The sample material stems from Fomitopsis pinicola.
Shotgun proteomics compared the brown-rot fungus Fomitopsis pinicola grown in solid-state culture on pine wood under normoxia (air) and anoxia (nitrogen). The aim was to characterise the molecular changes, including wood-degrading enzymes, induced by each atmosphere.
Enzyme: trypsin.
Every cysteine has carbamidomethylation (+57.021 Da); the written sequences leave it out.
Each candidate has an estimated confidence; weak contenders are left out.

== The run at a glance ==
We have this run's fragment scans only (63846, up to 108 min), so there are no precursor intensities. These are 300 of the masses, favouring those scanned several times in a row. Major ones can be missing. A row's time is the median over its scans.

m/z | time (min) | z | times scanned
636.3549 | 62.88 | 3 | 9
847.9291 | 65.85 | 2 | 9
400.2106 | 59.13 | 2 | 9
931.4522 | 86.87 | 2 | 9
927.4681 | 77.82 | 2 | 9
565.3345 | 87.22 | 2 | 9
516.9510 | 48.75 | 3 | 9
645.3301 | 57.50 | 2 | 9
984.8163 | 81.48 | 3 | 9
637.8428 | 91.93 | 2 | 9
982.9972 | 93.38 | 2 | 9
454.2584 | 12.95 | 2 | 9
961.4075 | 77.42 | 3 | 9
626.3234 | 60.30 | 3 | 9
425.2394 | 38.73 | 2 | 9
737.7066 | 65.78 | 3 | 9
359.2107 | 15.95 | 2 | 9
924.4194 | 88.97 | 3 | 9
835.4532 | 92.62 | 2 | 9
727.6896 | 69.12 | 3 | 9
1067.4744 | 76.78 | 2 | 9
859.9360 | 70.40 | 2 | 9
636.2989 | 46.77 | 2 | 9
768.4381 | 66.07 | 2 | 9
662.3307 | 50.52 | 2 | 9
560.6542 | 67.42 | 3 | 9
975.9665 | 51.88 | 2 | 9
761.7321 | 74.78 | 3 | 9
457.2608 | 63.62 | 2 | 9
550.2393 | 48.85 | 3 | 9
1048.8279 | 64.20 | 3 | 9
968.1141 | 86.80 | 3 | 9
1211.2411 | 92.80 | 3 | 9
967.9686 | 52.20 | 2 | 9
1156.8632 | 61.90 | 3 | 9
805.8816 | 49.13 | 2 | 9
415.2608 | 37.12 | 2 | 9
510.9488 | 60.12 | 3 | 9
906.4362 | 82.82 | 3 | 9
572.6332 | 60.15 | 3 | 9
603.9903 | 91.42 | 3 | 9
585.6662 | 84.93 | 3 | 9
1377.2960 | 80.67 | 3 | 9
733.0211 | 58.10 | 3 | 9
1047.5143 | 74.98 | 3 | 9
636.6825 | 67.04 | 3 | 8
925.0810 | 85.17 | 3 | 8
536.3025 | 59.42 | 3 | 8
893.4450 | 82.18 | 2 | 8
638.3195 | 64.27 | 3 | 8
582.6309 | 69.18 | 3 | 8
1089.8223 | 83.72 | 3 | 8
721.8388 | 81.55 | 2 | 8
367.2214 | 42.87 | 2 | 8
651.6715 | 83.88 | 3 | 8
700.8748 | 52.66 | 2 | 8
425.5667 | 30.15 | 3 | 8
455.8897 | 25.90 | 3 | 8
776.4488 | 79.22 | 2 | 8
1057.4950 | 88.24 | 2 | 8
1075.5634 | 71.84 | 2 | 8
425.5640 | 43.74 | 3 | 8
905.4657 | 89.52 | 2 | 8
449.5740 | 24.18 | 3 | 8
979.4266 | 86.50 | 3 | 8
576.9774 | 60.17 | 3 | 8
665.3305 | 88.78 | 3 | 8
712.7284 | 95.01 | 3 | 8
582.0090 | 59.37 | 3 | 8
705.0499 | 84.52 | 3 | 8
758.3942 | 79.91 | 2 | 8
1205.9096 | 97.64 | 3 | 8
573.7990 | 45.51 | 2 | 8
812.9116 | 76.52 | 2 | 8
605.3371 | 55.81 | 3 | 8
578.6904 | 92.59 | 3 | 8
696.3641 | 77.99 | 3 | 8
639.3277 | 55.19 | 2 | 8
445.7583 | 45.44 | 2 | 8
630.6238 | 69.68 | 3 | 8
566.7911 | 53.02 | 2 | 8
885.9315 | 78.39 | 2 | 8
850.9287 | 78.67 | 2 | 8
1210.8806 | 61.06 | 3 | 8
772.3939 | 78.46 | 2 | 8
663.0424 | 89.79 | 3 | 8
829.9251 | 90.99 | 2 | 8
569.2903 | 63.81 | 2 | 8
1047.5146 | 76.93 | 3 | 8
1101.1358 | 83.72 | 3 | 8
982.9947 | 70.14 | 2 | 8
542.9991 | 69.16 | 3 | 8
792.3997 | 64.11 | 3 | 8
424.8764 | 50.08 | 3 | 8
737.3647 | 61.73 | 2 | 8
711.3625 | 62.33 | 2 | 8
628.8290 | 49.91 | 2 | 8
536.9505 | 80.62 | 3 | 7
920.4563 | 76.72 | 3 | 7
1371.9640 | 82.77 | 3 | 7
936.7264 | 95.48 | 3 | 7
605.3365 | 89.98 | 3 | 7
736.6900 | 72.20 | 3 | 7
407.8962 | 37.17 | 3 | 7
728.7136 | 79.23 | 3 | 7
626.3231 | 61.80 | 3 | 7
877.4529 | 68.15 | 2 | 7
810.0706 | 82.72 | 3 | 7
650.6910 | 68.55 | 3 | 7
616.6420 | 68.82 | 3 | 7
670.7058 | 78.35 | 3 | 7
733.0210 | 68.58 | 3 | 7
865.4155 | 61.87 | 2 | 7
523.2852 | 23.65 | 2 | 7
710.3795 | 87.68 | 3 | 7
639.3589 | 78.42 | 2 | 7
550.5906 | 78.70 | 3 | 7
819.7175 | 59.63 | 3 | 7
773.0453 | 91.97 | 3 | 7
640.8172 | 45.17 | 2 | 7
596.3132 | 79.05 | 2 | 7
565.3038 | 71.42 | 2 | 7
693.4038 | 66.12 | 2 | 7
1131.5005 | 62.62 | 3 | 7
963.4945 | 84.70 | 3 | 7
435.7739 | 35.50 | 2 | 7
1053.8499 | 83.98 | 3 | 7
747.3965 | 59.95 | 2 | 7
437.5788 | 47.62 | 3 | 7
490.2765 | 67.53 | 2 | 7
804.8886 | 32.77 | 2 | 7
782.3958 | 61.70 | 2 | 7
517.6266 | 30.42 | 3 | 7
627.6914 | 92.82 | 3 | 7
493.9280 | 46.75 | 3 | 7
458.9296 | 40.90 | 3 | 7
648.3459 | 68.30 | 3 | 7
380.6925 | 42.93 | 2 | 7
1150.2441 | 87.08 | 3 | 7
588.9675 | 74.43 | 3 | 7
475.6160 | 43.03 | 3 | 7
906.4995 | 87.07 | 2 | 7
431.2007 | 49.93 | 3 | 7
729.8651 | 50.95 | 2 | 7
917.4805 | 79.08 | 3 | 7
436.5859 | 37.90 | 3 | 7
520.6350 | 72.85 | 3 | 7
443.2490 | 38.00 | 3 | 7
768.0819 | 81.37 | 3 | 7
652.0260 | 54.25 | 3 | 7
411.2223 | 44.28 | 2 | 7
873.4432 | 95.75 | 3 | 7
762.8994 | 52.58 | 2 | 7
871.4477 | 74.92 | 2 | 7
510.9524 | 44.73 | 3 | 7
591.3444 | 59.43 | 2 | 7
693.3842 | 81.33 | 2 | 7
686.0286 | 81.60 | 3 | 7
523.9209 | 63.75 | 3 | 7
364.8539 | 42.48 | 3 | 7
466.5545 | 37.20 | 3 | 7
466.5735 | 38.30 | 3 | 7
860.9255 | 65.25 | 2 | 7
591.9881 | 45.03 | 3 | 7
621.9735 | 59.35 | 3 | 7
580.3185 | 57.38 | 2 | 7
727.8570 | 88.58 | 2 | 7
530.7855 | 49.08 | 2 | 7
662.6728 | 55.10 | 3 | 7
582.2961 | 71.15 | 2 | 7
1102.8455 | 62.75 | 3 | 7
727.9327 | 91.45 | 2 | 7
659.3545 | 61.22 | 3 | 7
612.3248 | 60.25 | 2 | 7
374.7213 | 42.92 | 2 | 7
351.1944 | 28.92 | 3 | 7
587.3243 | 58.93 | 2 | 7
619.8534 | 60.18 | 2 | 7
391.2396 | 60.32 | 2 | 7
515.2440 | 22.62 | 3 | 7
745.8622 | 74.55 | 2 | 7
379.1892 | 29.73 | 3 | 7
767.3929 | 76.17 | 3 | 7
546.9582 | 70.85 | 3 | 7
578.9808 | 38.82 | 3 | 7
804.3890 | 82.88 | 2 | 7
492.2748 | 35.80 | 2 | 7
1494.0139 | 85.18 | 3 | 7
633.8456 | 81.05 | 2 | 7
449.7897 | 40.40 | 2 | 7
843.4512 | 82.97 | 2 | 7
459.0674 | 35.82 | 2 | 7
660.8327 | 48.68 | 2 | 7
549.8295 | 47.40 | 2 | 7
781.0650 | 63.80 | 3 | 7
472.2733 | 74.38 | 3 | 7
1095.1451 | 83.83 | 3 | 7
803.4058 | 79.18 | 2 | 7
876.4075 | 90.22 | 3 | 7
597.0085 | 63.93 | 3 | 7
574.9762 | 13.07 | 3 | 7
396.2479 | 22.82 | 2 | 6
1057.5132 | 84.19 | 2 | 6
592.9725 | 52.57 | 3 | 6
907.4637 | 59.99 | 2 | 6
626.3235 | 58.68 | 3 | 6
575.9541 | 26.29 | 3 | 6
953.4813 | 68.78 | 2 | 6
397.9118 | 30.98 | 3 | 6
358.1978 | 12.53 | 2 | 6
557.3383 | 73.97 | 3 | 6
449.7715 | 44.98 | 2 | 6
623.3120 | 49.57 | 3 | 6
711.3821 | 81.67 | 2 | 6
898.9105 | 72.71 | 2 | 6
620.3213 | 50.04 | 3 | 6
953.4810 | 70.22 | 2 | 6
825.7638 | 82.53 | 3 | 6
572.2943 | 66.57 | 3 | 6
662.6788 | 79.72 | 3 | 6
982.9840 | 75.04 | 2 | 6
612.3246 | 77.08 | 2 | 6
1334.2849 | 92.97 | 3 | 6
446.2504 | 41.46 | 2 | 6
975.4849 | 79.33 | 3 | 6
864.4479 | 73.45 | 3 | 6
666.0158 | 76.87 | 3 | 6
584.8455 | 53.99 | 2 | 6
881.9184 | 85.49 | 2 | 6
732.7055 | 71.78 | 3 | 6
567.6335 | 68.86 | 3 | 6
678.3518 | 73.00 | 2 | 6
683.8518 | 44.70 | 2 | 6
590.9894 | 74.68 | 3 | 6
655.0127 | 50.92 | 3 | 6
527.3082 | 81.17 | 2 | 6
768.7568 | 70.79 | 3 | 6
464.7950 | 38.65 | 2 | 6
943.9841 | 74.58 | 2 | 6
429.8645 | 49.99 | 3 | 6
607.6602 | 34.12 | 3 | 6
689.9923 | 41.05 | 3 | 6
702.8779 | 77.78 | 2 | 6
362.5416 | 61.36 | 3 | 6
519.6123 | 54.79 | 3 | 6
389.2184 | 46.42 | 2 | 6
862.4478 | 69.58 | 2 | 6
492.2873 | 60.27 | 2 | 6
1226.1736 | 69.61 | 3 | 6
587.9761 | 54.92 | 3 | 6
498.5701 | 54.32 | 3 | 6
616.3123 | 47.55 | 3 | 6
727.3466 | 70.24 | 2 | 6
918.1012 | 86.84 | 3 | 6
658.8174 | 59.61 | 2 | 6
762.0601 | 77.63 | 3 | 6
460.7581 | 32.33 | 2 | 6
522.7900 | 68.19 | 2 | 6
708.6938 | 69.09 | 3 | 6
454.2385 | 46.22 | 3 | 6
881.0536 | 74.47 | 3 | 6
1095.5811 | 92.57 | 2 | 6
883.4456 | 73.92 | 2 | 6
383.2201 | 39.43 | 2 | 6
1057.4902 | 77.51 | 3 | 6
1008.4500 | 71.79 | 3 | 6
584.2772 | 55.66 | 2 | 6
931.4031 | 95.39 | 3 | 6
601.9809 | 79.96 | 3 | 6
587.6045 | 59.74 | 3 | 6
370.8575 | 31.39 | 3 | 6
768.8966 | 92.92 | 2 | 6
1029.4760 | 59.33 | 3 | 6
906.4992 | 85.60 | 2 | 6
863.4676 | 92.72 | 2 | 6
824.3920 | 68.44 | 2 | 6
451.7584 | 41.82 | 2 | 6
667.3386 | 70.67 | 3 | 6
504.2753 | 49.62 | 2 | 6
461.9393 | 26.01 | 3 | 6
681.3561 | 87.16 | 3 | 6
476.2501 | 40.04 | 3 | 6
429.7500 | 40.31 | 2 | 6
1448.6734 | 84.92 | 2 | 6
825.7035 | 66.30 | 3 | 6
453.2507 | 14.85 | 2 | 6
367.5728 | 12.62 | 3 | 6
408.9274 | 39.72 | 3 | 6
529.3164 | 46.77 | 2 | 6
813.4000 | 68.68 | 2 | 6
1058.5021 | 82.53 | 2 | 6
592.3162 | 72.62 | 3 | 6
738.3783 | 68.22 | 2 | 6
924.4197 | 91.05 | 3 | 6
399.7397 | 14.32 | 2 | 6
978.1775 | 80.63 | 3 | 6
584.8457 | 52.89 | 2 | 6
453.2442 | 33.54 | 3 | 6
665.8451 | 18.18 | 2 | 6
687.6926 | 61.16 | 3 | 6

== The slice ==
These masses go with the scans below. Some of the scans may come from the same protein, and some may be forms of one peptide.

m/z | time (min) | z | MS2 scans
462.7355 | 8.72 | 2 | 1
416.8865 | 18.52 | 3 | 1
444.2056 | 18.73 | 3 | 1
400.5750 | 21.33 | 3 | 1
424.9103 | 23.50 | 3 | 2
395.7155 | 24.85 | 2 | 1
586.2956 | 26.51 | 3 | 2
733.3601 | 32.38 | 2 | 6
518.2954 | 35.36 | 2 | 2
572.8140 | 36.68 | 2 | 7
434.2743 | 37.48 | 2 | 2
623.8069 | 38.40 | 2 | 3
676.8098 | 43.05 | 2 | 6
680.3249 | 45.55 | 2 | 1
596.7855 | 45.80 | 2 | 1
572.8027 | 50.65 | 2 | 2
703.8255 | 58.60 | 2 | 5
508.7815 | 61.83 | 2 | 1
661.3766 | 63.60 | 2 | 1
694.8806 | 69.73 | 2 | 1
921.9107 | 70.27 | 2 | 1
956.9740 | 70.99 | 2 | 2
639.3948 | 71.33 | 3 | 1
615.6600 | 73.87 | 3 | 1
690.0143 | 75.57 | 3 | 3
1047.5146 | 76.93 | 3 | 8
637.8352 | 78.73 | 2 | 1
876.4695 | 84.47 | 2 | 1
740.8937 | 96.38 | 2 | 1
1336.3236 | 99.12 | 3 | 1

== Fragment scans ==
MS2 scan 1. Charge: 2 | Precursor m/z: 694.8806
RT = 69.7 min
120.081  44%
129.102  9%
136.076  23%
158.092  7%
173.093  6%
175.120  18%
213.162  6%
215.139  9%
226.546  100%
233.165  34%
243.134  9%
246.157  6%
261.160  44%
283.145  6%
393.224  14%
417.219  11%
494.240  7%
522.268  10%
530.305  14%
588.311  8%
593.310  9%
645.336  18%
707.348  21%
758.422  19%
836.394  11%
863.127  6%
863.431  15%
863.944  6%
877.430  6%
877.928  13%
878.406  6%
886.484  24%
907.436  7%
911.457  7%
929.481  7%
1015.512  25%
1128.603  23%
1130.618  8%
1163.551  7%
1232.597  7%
Top hit: IFLEQIDIQNR
Est. probability: 99%
Source protein: Pentulose kinase (FOMPIDRAFT_1116683, S8EF49, Fomitopsis schrenkii)
Peak assignments: 261.160 b2, 120.081 Imm-F, 233.165 a2, 1015.512 y8, 886.484 y7, 1128.603 y9, 758.422 y6, 645.336 y5, 175.120 y1, 530.305 y4, 417.219 y3, 215.139 int LE-CO, 243.134 int LE, 158.092 y1-NH3

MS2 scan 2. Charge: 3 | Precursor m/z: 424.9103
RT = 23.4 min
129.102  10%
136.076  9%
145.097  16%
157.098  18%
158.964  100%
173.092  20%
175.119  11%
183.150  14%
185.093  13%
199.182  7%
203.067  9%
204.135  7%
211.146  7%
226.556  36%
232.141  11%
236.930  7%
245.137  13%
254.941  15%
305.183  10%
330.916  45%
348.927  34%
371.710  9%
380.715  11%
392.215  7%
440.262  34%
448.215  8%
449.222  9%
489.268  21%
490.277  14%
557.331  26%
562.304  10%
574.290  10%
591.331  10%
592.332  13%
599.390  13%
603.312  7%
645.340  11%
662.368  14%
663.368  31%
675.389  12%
Top hit: KTIDVINPSTGK
Est. probability: 90%
Source protein: Aldehyde dehydrogenase (DAEQUDRAFT_751276, A0A165PPI0, Daedalea quercina)
Peak assignments: 557.331 b5, 489.268 y5, 245.137 y5^2+, 129.102 y1-H2O, 305.183 y3, 603.312 y6, 392.215 y4, 204.135 y2

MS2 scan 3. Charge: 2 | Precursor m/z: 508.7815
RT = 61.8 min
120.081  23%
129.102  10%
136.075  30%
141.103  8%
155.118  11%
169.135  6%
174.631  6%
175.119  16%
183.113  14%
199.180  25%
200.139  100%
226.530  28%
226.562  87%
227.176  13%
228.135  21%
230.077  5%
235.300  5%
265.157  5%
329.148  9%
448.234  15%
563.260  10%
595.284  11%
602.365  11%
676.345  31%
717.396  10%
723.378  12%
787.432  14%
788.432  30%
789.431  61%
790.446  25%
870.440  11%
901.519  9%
Top hit: NIILDCLR
Est. probability: 99%
Source protein: AP-1 complex subunit gamma (FOMPIDRAFT_1023632, S8E7K4, Fomitopsis schrenkii)
Peak assignments: 200.139 a2, 789.431 y6, 676.345 y5, 228.135 b2, 175.119 y1, 448.234 y3, 563.260 y4

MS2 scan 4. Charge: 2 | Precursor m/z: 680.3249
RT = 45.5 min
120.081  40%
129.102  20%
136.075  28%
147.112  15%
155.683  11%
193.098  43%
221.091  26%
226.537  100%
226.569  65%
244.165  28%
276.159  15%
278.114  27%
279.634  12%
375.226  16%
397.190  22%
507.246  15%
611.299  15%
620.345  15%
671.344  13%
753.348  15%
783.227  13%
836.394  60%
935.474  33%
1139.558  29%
Top hit: GYGFVTDSASVEK
Est. probability: 99%
Source protein: Isochorismatase-like domain-containing protein (FOMPIDRAFT_1024571, S8FJM0, Fomitopsis schrenkii)
Peak assignments: 836.394 y8, 193.098 a2, 120.081 Imm-F, 935.474 y9, 1139.558 y11, 136.075 Imm-Y, 278.114 b3, 221.091 b2, 129.102 y1-H2O, 375.226 y3, 147.112 y1, 276.159 y2

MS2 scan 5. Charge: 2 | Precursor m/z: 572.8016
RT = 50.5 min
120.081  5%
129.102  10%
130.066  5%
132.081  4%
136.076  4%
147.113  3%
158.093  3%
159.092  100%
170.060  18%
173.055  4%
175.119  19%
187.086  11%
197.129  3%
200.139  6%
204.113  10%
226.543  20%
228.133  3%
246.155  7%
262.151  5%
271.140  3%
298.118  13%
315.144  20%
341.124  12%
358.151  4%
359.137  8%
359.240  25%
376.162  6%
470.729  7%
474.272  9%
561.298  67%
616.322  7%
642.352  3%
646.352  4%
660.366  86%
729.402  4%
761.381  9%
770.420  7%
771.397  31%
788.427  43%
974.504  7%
Top hit: GVNIDVGLDSR
Est. probability: 90%
Source protein: ABC transporter domain-containing protein (DAEQUDRAFT_738491, A0A165PYU2, Daedalea quercina)
Peak assignments: 175.119 y1, 129.102 a2, 761.381 y7, 262.151 y2, 646.352 y6, 271.140 b3, 158.093 y1-NH3
Probable second peptide in the scan: GDWQVSDIAR [z=2] - 173.055 b2, 246.155 y2, 359.137 b3, 359.240 y3, 561.298 y5, 660.366 y6, 788.427 y7, 974.504 y8

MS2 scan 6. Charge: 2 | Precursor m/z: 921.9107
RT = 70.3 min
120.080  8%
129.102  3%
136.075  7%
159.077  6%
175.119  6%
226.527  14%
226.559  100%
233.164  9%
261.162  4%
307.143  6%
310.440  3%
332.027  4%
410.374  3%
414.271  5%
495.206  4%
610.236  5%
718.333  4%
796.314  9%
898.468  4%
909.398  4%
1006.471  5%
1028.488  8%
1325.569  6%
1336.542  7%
Top hit: IFEQSTNNIWDGMCK
Est. probability: 99%
Source protein: Pentulose kinase (FOMPIDRAFT_1116683, S8EF49, Fomitopsis schrenkii)
Peak assignments: 233.164 a2, 796.314 y6, 120.080 Imm-F, 1325.569 y11, 307.143 y2, 610.236 y5, 495.206 y4, 909.398 y7, 261.162 b2, 129.102 y1-H2O

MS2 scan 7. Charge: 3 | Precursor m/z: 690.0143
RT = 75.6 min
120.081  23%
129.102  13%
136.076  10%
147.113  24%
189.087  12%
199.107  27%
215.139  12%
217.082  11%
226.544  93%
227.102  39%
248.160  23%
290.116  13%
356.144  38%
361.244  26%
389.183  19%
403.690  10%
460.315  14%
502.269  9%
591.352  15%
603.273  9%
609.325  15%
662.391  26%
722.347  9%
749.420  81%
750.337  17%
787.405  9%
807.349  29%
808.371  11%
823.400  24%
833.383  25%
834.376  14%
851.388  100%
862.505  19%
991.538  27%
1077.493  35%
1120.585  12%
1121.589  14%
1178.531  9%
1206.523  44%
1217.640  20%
Top hit: SETREFTPEEISAMVLTK
Est. probability: 99%
Source protein: non-chaperonin molecular chaperone ATPase (FOMPIDRAFT_1055237, S8F5Y0, Fomitopsis schrenkii)
Peak assignments: 851.388 b7, 749.420 y7, 1206.523 b10, 227.102 int PE, 356.144 int PEE, 1077.493 b9, 991.538 y9, 199.107 int TP, 361.244 y3, 662.391 y6, 833.383 b7-H2O, 147.113 y1, 120.081 Imm-F, 248.160 y2, 1217.640 y11, 862.505 y8, 389.183 int SAMV, 750.337 b6, 591.352 y5, 609.325 y11^2+, 1121.589 y10 isotope, 460.315 y4, 290.116 int SAM, 129.102 y1-H2O, 189.087 a2, 215.139 int LT, 1120.585 y10, 217.082 b2, 603.273 b5, 1178.531 a10, 722.347 a6

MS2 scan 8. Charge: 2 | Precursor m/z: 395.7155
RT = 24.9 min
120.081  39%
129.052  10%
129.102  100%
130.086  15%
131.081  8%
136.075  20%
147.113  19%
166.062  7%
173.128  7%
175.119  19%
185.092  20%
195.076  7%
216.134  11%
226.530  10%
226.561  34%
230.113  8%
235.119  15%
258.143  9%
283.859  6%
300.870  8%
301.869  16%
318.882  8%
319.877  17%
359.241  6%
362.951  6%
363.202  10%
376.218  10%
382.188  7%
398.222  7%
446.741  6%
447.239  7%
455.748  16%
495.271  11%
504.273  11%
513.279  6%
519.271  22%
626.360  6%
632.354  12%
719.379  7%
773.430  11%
Top hit: ASLCALR
Est. probability: 90%
Source protein: AP-1 complex subunit gamma (FOMPIDRAFT_1023632, S8E7K4, Fomitopsis schrenkii)
Peak assignments: 519.271 y4, 175.119 y1, 632.354 y5, 131.081 a2, 359.241 y3

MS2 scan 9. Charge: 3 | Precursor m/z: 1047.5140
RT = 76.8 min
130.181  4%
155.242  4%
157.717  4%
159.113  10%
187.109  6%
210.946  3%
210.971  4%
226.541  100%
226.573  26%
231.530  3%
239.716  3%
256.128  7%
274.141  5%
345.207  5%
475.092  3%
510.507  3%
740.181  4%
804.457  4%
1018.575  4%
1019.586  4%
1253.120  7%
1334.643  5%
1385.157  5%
Top hit: SVSVTYGSGSFRGEEYTDTVTLGDGLTITK
Est. probability: 60%
Source protein: Peptidase A1 domain-containing protein (FOMPIDRAFT_1022024, S8G0A7, Fomitopsis schrenkii), if the peptide is right
Peak assignments: 159.113 a2, 256.128 b3-H2O, 187.109 b2, 274.141 b3, 804.457 y8, 1019.586 y10 isotope, 1018.575 y10

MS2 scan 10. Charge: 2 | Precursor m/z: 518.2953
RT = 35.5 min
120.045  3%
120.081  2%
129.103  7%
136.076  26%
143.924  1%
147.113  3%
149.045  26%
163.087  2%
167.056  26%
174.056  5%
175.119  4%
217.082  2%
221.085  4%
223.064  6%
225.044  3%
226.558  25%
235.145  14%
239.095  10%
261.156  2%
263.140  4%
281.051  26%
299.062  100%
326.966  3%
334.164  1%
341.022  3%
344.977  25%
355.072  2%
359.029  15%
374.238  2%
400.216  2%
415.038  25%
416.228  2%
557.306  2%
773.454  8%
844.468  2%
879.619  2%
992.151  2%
Top hit: YVALNTLNK
Est. probability: 90%
Source protein: AP-1 complex subunit gamma (FOMPIDRAFT_1023632, S8E7K4, Fomitopsis schrenkii)
Peak assignments: 136.076 Imm-Y, 235.145 a2, 773.454 y7, 129.103 y1-H2O, 263.140 b2, 147.113 y1, 261.156 y2, 374.238 y3

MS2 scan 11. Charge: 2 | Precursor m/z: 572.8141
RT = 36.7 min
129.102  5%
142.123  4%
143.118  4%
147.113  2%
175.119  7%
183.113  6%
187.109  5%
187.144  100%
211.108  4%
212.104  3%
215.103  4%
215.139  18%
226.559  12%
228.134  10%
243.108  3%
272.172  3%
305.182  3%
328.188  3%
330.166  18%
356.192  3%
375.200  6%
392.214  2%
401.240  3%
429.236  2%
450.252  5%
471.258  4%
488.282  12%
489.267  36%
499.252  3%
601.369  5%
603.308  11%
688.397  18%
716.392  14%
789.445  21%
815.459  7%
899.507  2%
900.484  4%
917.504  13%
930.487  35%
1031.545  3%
Against scan 2, the neutral mass is about 128.10 Da lighter. Shared peaks include scan 2's y3, y4, y5 and y6. Moved by the same mass: scan 2's b5 to 429.236 (b4 here).
Top hit: TIDVINPSTGK
Est. probability: 99%
Source protein: Aldehyde dehydrogenase (DAEQUDRAFT_751276, A0A165PPI0, Daedalea quercina)
Peak assignments: 187.144 a2, 489.267 y5, 930.487 y9, 215.139 b2, 330.166 b3, 716.392 y7, 603.308 y6, 228.134 int IN, 815.459 y8, 129.102 y1-H2O, 187.109 y2-NH3, 471.258 y5-H2O, 215.103 int DV, 328.188 int IDV, 305.182 y3, 212.104 int NP, 401.240 a4, 429.236 b4, 147.113 y1, 392.214 y4

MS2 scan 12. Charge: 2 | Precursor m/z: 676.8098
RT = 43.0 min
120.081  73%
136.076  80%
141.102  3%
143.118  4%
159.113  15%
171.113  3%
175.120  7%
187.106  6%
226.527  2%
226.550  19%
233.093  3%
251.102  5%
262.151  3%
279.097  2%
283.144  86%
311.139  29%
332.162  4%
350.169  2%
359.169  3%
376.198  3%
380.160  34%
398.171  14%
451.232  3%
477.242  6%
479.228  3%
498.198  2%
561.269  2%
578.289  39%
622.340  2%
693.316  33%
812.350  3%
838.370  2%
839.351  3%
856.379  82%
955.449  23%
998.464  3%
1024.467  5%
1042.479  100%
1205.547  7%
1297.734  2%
Top hit: FYSVYDTTNSR
Est. probability: 99%
Source protein: Peptidase A1 domain-containing protein (FOMPIDRAFT_1022024, S8G0A7, Fomitopsis schrenkii)
Peak assignments: 1042.479 y9, 283.144 a2, 856.379 y7, 136.076 Imm-Y, 120.081 Imm-F, 578.289 y5, 380.160 b3-H2O, 693.316 y6, 311.139 b2, 955.449 y8, 159.113 int SV-CO, 398.171 b3, 1205.547 y10, 175.120 y1, 477.242 y4, 187.106 int SV, 251.102 int YS, 1024.467 y9-H2O, 332.162 int YSV-H2O, 839.351 y7-NH3, 262.151 y2, 479.228 b4-H2O, 359.169 y3-NH3, 233.093 int YS-H2O, 376.198 y3, 350.169 int YSV, 279.097 int YD, 838.370 y7-H2O

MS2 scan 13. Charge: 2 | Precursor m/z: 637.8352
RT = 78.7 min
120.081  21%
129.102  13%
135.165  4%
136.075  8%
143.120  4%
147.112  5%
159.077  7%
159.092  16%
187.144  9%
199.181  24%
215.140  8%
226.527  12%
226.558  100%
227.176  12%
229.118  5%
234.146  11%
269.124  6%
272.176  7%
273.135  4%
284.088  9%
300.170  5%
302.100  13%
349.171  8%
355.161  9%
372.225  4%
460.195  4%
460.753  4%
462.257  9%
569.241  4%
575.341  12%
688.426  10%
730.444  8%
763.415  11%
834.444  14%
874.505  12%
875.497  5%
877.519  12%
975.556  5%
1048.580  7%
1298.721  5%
Top hit: EGDVWIIIDSK
Est. probability: 99%
Source protein: Acyl-CoA dehydrogenase NM domain-like protein (DAEQUDRAFT_682431, A0A165U6N8, Daedalea quercina)
Peak assignments: 159.092 Imm-W, 129.102 y1-H2O, 302.100 b3, 874.505 y7, 575.341 y5, 234.146 y2, 688.426 y6, 462.257 y4, 284.088 b3-H2O, 349.171 y3, 159.077 a2, 147.112 y1, 569.241 b5-H2O

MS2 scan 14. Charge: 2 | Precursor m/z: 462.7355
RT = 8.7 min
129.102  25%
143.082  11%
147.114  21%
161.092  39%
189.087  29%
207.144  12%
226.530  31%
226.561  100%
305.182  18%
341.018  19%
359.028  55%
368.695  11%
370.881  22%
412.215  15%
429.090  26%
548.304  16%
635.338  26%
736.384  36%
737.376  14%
Top hit: TSTSKDTGK
Est. probability: 99%
Source protein: Peptidase A1 domain-containing protein (FOMPIDRAFT_1022024, S8G0A7, Fomitopsis schrenkii)
Peak assignments: 161.092 a2, 736.384 y7, 189.087 b2, 635.338 y6, 129.102 y1-H2O, 147.114 y1, 305.182 y3, 548.304 y5, 412.215 y8^2+, 368.695 y7^2+

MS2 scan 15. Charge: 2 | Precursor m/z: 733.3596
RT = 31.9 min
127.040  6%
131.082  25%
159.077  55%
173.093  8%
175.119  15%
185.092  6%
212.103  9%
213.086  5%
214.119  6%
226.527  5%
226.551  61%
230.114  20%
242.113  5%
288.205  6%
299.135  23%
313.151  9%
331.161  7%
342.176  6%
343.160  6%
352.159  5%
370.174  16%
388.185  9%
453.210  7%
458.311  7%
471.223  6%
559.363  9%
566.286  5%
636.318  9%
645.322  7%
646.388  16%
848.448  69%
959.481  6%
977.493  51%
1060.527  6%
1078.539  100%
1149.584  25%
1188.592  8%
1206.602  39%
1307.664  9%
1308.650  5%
Top hit: SATGATEDSSTGLLR
Est. probability: 99%
Source protein: Peptidase A1 domain-containing protein (FOMPIDRAFT_1022024, S8G0A7, Fomitopsis schrenkii)
Peak assignments: 1078.539 y10, 848.448 y8, 159.077 b2, 977.493 y9, 1206.602 y12, 1149.584 y11, 131.082 a2, 299.135 b4-H2O, 230.114 int ATG, 646.388 y6, 370.174 b5-H2O, 175.119 y1, 1307.664 y13, 212.103 int ATG-H2O, 388.185 b5, 559.363 y5, 1188.592 y12-H2O, 173.093 int AT, 458.311 y4, 331.161 int TGAT, 645.322 y13-H2O^2+, 1060.527 y10-H2O, 959.481 y9-H2O, 471.223 b6-H2O, 288.205 y2, 566.286 y11-H2O^2+, 242.113 b3-H2O

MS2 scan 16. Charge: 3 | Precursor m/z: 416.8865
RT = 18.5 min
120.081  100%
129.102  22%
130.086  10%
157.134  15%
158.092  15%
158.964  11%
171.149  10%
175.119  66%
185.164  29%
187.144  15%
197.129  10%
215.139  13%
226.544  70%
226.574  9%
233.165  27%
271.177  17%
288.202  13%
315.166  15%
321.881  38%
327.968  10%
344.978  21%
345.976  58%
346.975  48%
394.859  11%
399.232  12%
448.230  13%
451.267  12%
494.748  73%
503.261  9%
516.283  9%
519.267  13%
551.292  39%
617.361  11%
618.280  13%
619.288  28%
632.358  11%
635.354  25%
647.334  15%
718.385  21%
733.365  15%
Top hit: FLSNRDNNIR
Est. probability: 99%
Source protein: AP-1 complex subunit gamma (FOMPIDRAFT_1023632, S8E7K4, Fomitopsis schrenkii)
Peak assignments: 120.081 Imm-F, 494.748 y8^2+, 175.119 y1, 551.292 y9^2+, 233.165 a2, 271.177 y2-NH3, 733.365 b6, 158.092 y1-NH3, 315.166 int LSN, 288.202 y2, 516.283 y4

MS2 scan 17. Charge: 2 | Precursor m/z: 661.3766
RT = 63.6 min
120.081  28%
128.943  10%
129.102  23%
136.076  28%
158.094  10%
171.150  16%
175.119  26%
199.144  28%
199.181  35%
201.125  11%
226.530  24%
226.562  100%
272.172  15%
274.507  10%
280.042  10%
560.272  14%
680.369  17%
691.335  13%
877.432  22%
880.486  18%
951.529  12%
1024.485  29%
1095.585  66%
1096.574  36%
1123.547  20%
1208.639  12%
Top hit: ILSGASLTLAYGR
Est. probability: 99%
Source protein: ABC transporter domain-containing protein (DAEQUDRAFT_738491, A0A165PYU2, Daedalea quercina)
Peak assignments: 1095.585 y11, 199.181 a2, 136.076 Imm-Y, 175.119 y1, 880.486 y8, 680.369 y6, 951.529 y9, 1208.639 y12, 158.094 y1-NH3

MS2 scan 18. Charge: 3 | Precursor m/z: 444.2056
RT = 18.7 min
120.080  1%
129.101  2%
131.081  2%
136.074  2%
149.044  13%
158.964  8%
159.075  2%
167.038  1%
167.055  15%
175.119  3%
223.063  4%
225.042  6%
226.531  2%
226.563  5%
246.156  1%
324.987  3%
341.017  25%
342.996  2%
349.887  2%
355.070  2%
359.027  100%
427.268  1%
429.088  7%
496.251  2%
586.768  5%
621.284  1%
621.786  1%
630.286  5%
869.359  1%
Top hit: ASFREEDSYAR
Est. probability: 90%
Source protein: AP-1 complex subunit gamma (FOMPIDRAFT_1023632, S8E7K4, Fomitopsis schrenkii)
Peak assignments: 630.286 y10^2+, 586.768 y9^2+, 175.119 y1, 136.074 Imm-Y, 496.251 y4, 131.081 a2, 159.075 b2, 621.786 y10-H2O^2+ isotope, 869.359 y7, 120.080 Imm-F, 621.284 y10-H2O^2+, 246.156 y2

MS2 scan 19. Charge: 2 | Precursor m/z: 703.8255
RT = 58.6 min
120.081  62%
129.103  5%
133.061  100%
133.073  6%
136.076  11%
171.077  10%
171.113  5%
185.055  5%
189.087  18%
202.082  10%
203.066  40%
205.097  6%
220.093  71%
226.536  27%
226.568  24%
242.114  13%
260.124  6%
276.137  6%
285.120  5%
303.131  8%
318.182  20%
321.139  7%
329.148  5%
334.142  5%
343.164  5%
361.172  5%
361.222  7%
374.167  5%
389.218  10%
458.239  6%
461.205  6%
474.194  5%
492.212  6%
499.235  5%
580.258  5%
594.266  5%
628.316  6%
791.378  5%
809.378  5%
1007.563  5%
Top hit: LGFASTSYTSATSN
Est. probability: 99%
Source protein: Peptidase A1 domain-containing protein (FOMPIDRAFT_1022024, S8G0A7, Fomitopsis schrenkii)
Peak assignments: 133.061 y1, 220.093 y2, 120.081 Imm-F, 203.066 y2-NH3, 318.182 b3, 189.087 int ST, 242.114 int AST-H2O, 136.076 Imm-Y, 202.082 y2-H2O, 389.218 b4, 171.077 int ST-H2O, 303.131 y3-H2O, 321.139 y3, 361.222 a4, 458.239 b5-H2O, 205.097 int GF, 260.124 int AST, 361.172 int TSAT, 171.113 b2, 809.378 b8-H2O, 374.167 y4-H2O, 580.258 y6

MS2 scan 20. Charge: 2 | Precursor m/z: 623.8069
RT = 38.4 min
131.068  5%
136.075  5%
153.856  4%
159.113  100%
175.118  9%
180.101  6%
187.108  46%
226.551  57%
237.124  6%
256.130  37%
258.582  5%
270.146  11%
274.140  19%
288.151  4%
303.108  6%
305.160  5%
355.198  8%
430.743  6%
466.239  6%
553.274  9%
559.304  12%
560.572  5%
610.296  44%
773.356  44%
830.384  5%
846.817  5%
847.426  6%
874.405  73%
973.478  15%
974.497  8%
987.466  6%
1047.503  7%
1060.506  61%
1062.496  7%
Top hit: SVSVTYGSGSFR
Est. probability: 99%
Source protein: Peptidase A1 domain-containing protein (FOMPIDRAFT_1022024, S8G0A7, Fomitopsis schrenkii)
Peak assignments: 159.113 a2, 874.405 y8, 1060.506 y10, 187.108 b2, 610.296 y6, 773.356 y7, 256.130 b3-H2O, 274.140 b3, 973.478 y9, 553.274 y5, 175.118 y1, 355.198 b4-H2O, 466.239 y4, 305.160 y2-NH3, 136.075 Imm-Y

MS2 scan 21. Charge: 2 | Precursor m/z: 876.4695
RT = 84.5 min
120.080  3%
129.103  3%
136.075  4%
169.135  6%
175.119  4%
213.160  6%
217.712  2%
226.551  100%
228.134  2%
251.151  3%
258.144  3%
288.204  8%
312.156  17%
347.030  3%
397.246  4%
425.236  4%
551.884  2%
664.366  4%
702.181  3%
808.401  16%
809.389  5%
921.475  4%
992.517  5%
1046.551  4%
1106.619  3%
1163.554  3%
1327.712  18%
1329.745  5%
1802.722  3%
Top hit: LVGTFELAIPAAYGSSR
Est. probability: 90%
Source protein: NudC domain-containing protein 1 (FOMPIDRAFT_1155925, S8EJD4, Fomitopsis schrenkii)
Peak assignments: 808.401 y8, 213.160 b2, 992.517 y10, 175.119 y1, 136.075 Imm-Y, 921.475 y9, 120.080 Imm-F

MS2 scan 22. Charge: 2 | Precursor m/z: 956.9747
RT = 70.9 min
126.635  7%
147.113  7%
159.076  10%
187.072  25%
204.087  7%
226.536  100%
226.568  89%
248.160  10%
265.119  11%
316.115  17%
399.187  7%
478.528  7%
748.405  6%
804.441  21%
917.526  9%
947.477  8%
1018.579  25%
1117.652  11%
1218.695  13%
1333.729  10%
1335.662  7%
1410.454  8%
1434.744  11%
Top hit: GEEYTDTVTLGDGLTITK
Est. probability: 99%
Source protein: Peptidase A1 domain-containing protein (FOMPIDRAFT_1022024, S8G0A7, Fomitopsis schrenkii)
Peak assignments: 187.072 b2, 1018.579 y10, 804.441 y8, 316.115 b3, 1218.695 y12, 1434.744 y14, 1117.652 y11, 1333.729 y13, 248.160 y2, 159.076 a2, 917.526 y9, 147.113 y1

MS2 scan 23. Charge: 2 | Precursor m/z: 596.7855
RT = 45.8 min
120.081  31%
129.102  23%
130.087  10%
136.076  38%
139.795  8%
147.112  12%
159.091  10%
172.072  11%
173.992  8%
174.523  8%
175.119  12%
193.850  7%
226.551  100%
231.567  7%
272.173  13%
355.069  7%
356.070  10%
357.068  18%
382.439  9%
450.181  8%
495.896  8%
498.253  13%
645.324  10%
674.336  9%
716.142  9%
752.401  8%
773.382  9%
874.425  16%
Top hit: GNFTQFYSTK
Est. probability: 99%
Source protein: ABC transporter domain-containing protein (DAEQUDRAFT_738491, A0A165PYU2, Daedalea quercina)
Peak assignments: 136.076 Imm-Y, 120.081 Imm-F, 129.102 y1-H2O, 874.425 y7, 498.253 y4, 147.112 y1, 172.072 b2, 130.087 y1-NH3, 645.324 y5, 773.382 y6

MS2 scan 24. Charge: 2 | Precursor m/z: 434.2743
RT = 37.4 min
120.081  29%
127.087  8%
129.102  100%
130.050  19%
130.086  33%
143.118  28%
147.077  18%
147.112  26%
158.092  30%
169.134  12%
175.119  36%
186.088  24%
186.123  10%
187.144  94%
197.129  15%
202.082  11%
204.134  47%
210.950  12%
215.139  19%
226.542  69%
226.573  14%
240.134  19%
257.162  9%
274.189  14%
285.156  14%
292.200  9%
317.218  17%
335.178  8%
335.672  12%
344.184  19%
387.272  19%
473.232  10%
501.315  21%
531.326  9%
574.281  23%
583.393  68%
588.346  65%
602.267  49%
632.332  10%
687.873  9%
Top hit: NAVPVLVR
Est. probability: 98%
Source protein: AP-1 complex subunit gamma (FOMPIDRAFT_1023632, S8E7K4, Fomitopsis schrenkii)
Peak assignments: 583.393 y5, 175.119 y1, 158.092 a2, 186.088 b2, 387.272 y3, 274.189 y2, 285.156 b3, 257.162 a3, 292.200 y5^2+

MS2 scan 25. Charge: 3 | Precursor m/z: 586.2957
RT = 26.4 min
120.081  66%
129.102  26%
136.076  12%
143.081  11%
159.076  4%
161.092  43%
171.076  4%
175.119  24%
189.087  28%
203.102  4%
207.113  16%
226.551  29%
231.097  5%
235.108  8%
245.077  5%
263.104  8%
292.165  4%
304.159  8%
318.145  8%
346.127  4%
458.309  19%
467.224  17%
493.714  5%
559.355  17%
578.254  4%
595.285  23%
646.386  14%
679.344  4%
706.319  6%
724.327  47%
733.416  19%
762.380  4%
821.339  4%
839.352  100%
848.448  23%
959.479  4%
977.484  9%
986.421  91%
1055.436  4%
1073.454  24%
Compared with scan 15, the neutral mass is about 291.16 Da heavier. Recurring here: scan 15's y1, y4, y5, y6, y8 and y9. Shifted by that mass: scan 15's b5 to 679.344 (b7 here).
Top hit: YKSATGATEDSSTGLLR
Est. probability: 99%
Source protein: Peptidase A1 domain-containing protein (FOMPIDRAFT_1022024, S8G0A7, Fomitopsis schrenkii)
Peak assignments: 175.119 y1, 848.448 y8, 595.285 y12-NH3^2+, 458.309 y4, 733.416 y7, 559.355 y5, 646.386 y6, 136.076 Imm-Y, 977.484 y9, 959.479 y9-H2O, 679.344 b7, 292.165 b2, 346.127 int TED, 762.380 b8-H2O

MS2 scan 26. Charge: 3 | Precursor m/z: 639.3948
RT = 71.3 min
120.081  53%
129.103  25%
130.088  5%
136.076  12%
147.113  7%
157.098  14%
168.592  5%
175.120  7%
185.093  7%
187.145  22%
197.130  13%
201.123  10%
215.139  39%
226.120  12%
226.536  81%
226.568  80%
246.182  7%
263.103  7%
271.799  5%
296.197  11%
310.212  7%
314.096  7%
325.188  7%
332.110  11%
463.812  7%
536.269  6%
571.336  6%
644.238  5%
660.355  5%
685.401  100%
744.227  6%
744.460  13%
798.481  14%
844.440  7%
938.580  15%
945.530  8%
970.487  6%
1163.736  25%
Top hit: ITLTPQVPKPGVVNILAR
Est. probability: 90%
Source protein: AP-1 complex subunit gamma (FOMPIDRAFT_1023632, S8E7K4, Fomitopsis schrenkii)
Peak assignments: 215.139 b2, 1163.736 y11, 187.145 a2, 938.580 y9, 197.130 b2-H2O, 744.460 y14^2+, 325.188 int PQV, 175.120 y1, 310.212 b3-H2O

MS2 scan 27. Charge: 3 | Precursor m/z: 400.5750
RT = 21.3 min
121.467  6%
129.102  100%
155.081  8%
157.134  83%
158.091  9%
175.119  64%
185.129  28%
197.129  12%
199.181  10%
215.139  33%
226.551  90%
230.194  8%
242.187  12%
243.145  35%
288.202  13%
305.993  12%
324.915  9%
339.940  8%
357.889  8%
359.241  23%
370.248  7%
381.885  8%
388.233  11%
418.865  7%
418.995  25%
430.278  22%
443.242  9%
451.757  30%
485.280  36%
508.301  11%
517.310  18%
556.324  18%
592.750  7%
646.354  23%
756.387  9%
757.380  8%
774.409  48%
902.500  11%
Top hit: ALIKQESAAIR
Est. probability: 99%
Source protein: AP-1 complex subunit gamma (FOMPIDRAFT_1023632, S8E7K4, Fomitopsis schrenkii)
Peak assignments: 157.134 a2, 175.119 y1, 774.409 y7, 451.757 y8^2+, 185.129 b2, 646.354 y6, 359.241 y3, 430.278 y4, 517.310 y5, 556.324 y10-NH3^2+, 288.202 y2, 242.187 int IK, 508.301 y9^2+, 902.500 y8, 443.242 y8-NH3^2+, 158.091 y1-NH3, 757.380 y7-NH3

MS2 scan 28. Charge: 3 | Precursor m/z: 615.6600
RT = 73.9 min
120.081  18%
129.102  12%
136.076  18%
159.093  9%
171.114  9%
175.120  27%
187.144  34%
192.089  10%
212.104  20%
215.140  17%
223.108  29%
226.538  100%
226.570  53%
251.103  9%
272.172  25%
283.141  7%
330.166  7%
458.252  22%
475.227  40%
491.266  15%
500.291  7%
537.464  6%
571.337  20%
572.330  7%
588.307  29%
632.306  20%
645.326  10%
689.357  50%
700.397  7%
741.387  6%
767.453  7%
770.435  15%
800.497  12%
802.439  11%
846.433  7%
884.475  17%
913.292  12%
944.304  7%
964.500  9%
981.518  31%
Top hit: IGGTTYGLTPNAQIWPR
Est. probability: 99%
Source protein: Peptidase A1 domain-containing protein (FOMPIDRAFT_1022024, S8G0A7, Fomitopsis schrenkii)
Peak assignments: 981.518 y8, 175.120 y1, 272.172 y2, 458.252 y3, 571.337 y4, 632.306 b7-H2O, 136.076 Imm-Y, 884.475 y7, 770.435 y6, 491.266 y8^2+, 159.093 Imm-W, 171.114 b2, 964.500 y8-NH3, 846.433 b9-H2O, 283.141 int PNA

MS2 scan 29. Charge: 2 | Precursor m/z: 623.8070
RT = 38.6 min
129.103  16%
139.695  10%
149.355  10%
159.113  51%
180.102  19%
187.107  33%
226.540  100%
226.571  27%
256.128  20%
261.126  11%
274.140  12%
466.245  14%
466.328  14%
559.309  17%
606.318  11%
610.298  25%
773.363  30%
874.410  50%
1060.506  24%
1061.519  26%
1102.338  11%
Same precursor as scan 20 and at about the same time. Recurring here: scan 20's b2, b3, y4, y6, y7, y8 and y10.
Top hit: SVSVTYGSGSFR
Est. probability: 99%
Source protein: Peptidase A1 domain-containing protein (FOMPIDRAFT_1022024, S8G0A7, Fomitopsis schrenkii)
Peak assignments: 159.113 a2, 874.410 y8, 187.107 b2, 773.363 y7, 1061.519 y10 isotope, 610.298 y6, 1060.506 y10, 256.128 b3-H2O, 466.245 y4, 274.140 b3

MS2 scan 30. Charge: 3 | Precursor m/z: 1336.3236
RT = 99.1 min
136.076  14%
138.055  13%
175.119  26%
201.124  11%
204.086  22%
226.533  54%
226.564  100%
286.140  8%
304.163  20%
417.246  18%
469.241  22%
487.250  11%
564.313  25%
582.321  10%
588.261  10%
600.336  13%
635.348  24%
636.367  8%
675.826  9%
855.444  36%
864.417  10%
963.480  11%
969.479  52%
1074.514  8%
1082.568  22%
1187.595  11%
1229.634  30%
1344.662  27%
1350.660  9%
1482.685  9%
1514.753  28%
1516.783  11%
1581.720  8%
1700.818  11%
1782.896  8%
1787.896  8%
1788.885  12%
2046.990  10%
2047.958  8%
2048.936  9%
Top hit: SLNTAIGGSASDIYLVVADIGSDSGEGLDFINGYAFLER
Est. probability: 90%
Source protein: Peptidase A1 domain-containing protein (FOMPIDRAFT_1022024, S8G0A7, Fomitopsis schrenkii)
Peak assignments: 969.479 y8, 855.444 y7, 1229.634 y10, 1514.753 y13, 1344.662 y11, 175.119 y1, 564.313 y4, 635.348 y5, 1082.568 y9, 469.241 b5-H2O, 304.163 y2, 417.246 y3, 136.076 Imm-Y, 600.336 b6, 487.250 b5, 1700.818 y15, 201.124 b2, 1187.595 b13, 582.321 b6-H2O, 1350.660 b14, 286.140 int VAD, 1074.514 b12, 1787.896 y35-NH3^2+

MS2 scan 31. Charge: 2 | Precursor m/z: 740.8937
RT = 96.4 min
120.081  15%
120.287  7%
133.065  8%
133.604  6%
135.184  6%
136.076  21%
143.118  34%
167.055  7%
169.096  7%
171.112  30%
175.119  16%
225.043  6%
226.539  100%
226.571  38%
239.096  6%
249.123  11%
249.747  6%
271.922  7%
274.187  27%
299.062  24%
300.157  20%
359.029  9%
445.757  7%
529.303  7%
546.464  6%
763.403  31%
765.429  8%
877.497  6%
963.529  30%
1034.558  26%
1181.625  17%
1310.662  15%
Top hit: AVEFASLFNLDVR
Est. probability: 99%
Source protein: AP-1 complex subunit gamma (FOMPIDRAFT_1023632, S8E7K4, Fomitopsis schrenkii)
Peak assignments: 143.118 a2, 763.403 y6, 171.112 b2, 963.529 y8, 274.187 y2, 1034.558 y9, 300.157 b3, 1181.625 y10, 175.119 y1, 120.081 Imm-F, 1310.662 y11

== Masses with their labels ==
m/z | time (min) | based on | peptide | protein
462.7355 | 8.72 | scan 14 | TSTSKDTGK | Peptidase A1 domain-containing protein (S8G0A7)
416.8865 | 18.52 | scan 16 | FLSNRDNNIR | AP-1 complex subunit gamma (S8E7K4)
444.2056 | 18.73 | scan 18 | ASFREEDSYAR | AP-1 complex subunit gamma (S8E7K4)
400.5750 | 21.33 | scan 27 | ALIKQESAAIR | AP-1 complex subunit gamma (S8E7K4)
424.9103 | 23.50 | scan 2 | KTIDVINPSTGK | Aldehyde dehydrogenase (A0A165PPI0)
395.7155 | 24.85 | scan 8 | ASLCALR | AP-1 complex subunit gamma (S8E7K4)
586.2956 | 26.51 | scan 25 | YKSATGATEDSSTGLLR | Peptidase A1 domain-containing protein (S8G0A7)
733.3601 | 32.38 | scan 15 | SATGATEDSSTGLLR | Peptidase A1 domain-containing protein (S8G0A7)
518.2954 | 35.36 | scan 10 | YVALNTLNK | AP-1 complex subunit gamma (S8E7K4)
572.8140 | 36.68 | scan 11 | TIDVINPSTGK | Aldehyde dehydrogenase (A0A165PPI0)
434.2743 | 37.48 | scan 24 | NAVPVLVR | AP-1 complex subunit gamma (S8E7K4)
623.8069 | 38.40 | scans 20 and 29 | SVSVTYGSGSFR | Peptidase A1 domain-containing protein (S8G0A7)
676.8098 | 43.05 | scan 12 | FYSVYDTTNSR | Peptidase A1 domain-containing protein (S8G0A7)
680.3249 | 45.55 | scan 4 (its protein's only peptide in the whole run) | GYGFVTDSASVEK | Isochorismatase-like domain-containing protein (S8FJM0) (rests on one peptide)
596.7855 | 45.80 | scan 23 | GNFTQFYSTK | ABC transporter domain-containing protein (A0A165PYU2)
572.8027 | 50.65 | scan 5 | GVNIDVGLDSR | ABC transporter domain-containing protein (A0A165PYU2)
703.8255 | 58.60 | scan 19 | LGFASTSYTSATSN | Peptidase A1 domain-containing protein (S8G0A7)
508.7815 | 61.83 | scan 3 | NIILDCLR | AP-1 complex subunit gamma (S8E7K4)
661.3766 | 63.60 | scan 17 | ILSGASLTLAYGR | ABC transporter domain-containing protein (A0A165PYU2)
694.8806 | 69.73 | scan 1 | IFLEQIDIQNR | Pentulose kinase (S8EF49)
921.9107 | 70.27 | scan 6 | IFEQSTNNIWDGMCK | Pentulose kinase (S8EF49)
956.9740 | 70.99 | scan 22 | GEEYTDTVTLGDGLTITK | Peptidase A1 domain-containing protein (S8G0A7)
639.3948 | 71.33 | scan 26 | ITLTPQVPKPGVVNILAR | AP-1 complex subunit gamma (S8E7K4)
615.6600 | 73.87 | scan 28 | IGGTTYGLTPNAQIWPR | Peptidase A1 domain-containing protein (S8G0A7)
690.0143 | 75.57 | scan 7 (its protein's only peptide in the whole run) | SETREFTPEEISAMVLTK | non-chaperonin molecular chaperone ATPase (S8F5Y0) (rests on one peptide)
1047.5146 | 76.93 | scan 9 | SVSVTYGSGSFRGEEYTDTVTLGDGLTITK (uncertain) | Peptidase A1 domain-containing protein (S8G0A7), if the peptide is right
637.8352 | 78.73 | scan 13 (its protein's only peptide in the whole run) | EGDVWIIIDSK | Acyl-CoA dehydrogenase NM domain-like protein (A0A165U6N8) (rests on one peptide)
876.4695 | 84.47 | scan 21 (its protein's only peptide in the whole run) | LVGTFELAIPAAYGSSR | NudC domain-containing protein 1 (S8EJD4) (rests on one peptide)
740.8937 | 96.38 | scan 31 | AVEFASLFNLDVR | AP-1 complex subunit gamma (S8E7K4)
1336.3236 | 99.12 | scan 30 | SLNTAIGGSASDIYLVVADIGSDSGEGLDFINGYAFLER | Peptidase A1 domain-containing protein (S8G0A7)

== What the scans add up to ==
- Scans 1 and 6: 2 peptides of Pentulose kinase (FOMPIDRAFT_1116683, S8EF49, Fomitopsis schrenkii). These scans cover residues 46-60 and 559-569 of its 579 residues.
- Scans 2 and 11: 2 peptides of Aldehyde dehydrogenase (DAEQUDRAFT_751276, A0A165PPI0, Daedalea quercina). These scans cover residues 37-48 of its 499 residues.
- Scans 3, 8, 10, 16, 18, 24, 26, 27 and 31: 9 peptides of AP-1 complex subunit gamma (FOMPIDRAFT_1023632, S8E7K4, Fomitopsis schrenkii). These scans cover residues 24-45, 156-162, 213-220, 315-333, 347-354, 566-578 and 736-753 of its 839 residues.
- Scans 5, 17 and 23: 3 peptides of ABC transporter domain-containing protein (DAEQUDRAFT_738491, A0A165PYU2, Daedalea quercina). These scans cover residues 211-223, 436-445 and 538-548 of its 735 residues.
- Scans 12, 14, 15, 19, 20, 22, 25, 28, 29 and 30: 9 peptides of Peptidase A1 domain-containing protein (FOMPIDRAFT_1022024, S8G0A7, Fomitopsis schrenkii). These scans cover residues 116-154, 294-310 and 326-406 of its 406 residues. Scan 9 may belong here too.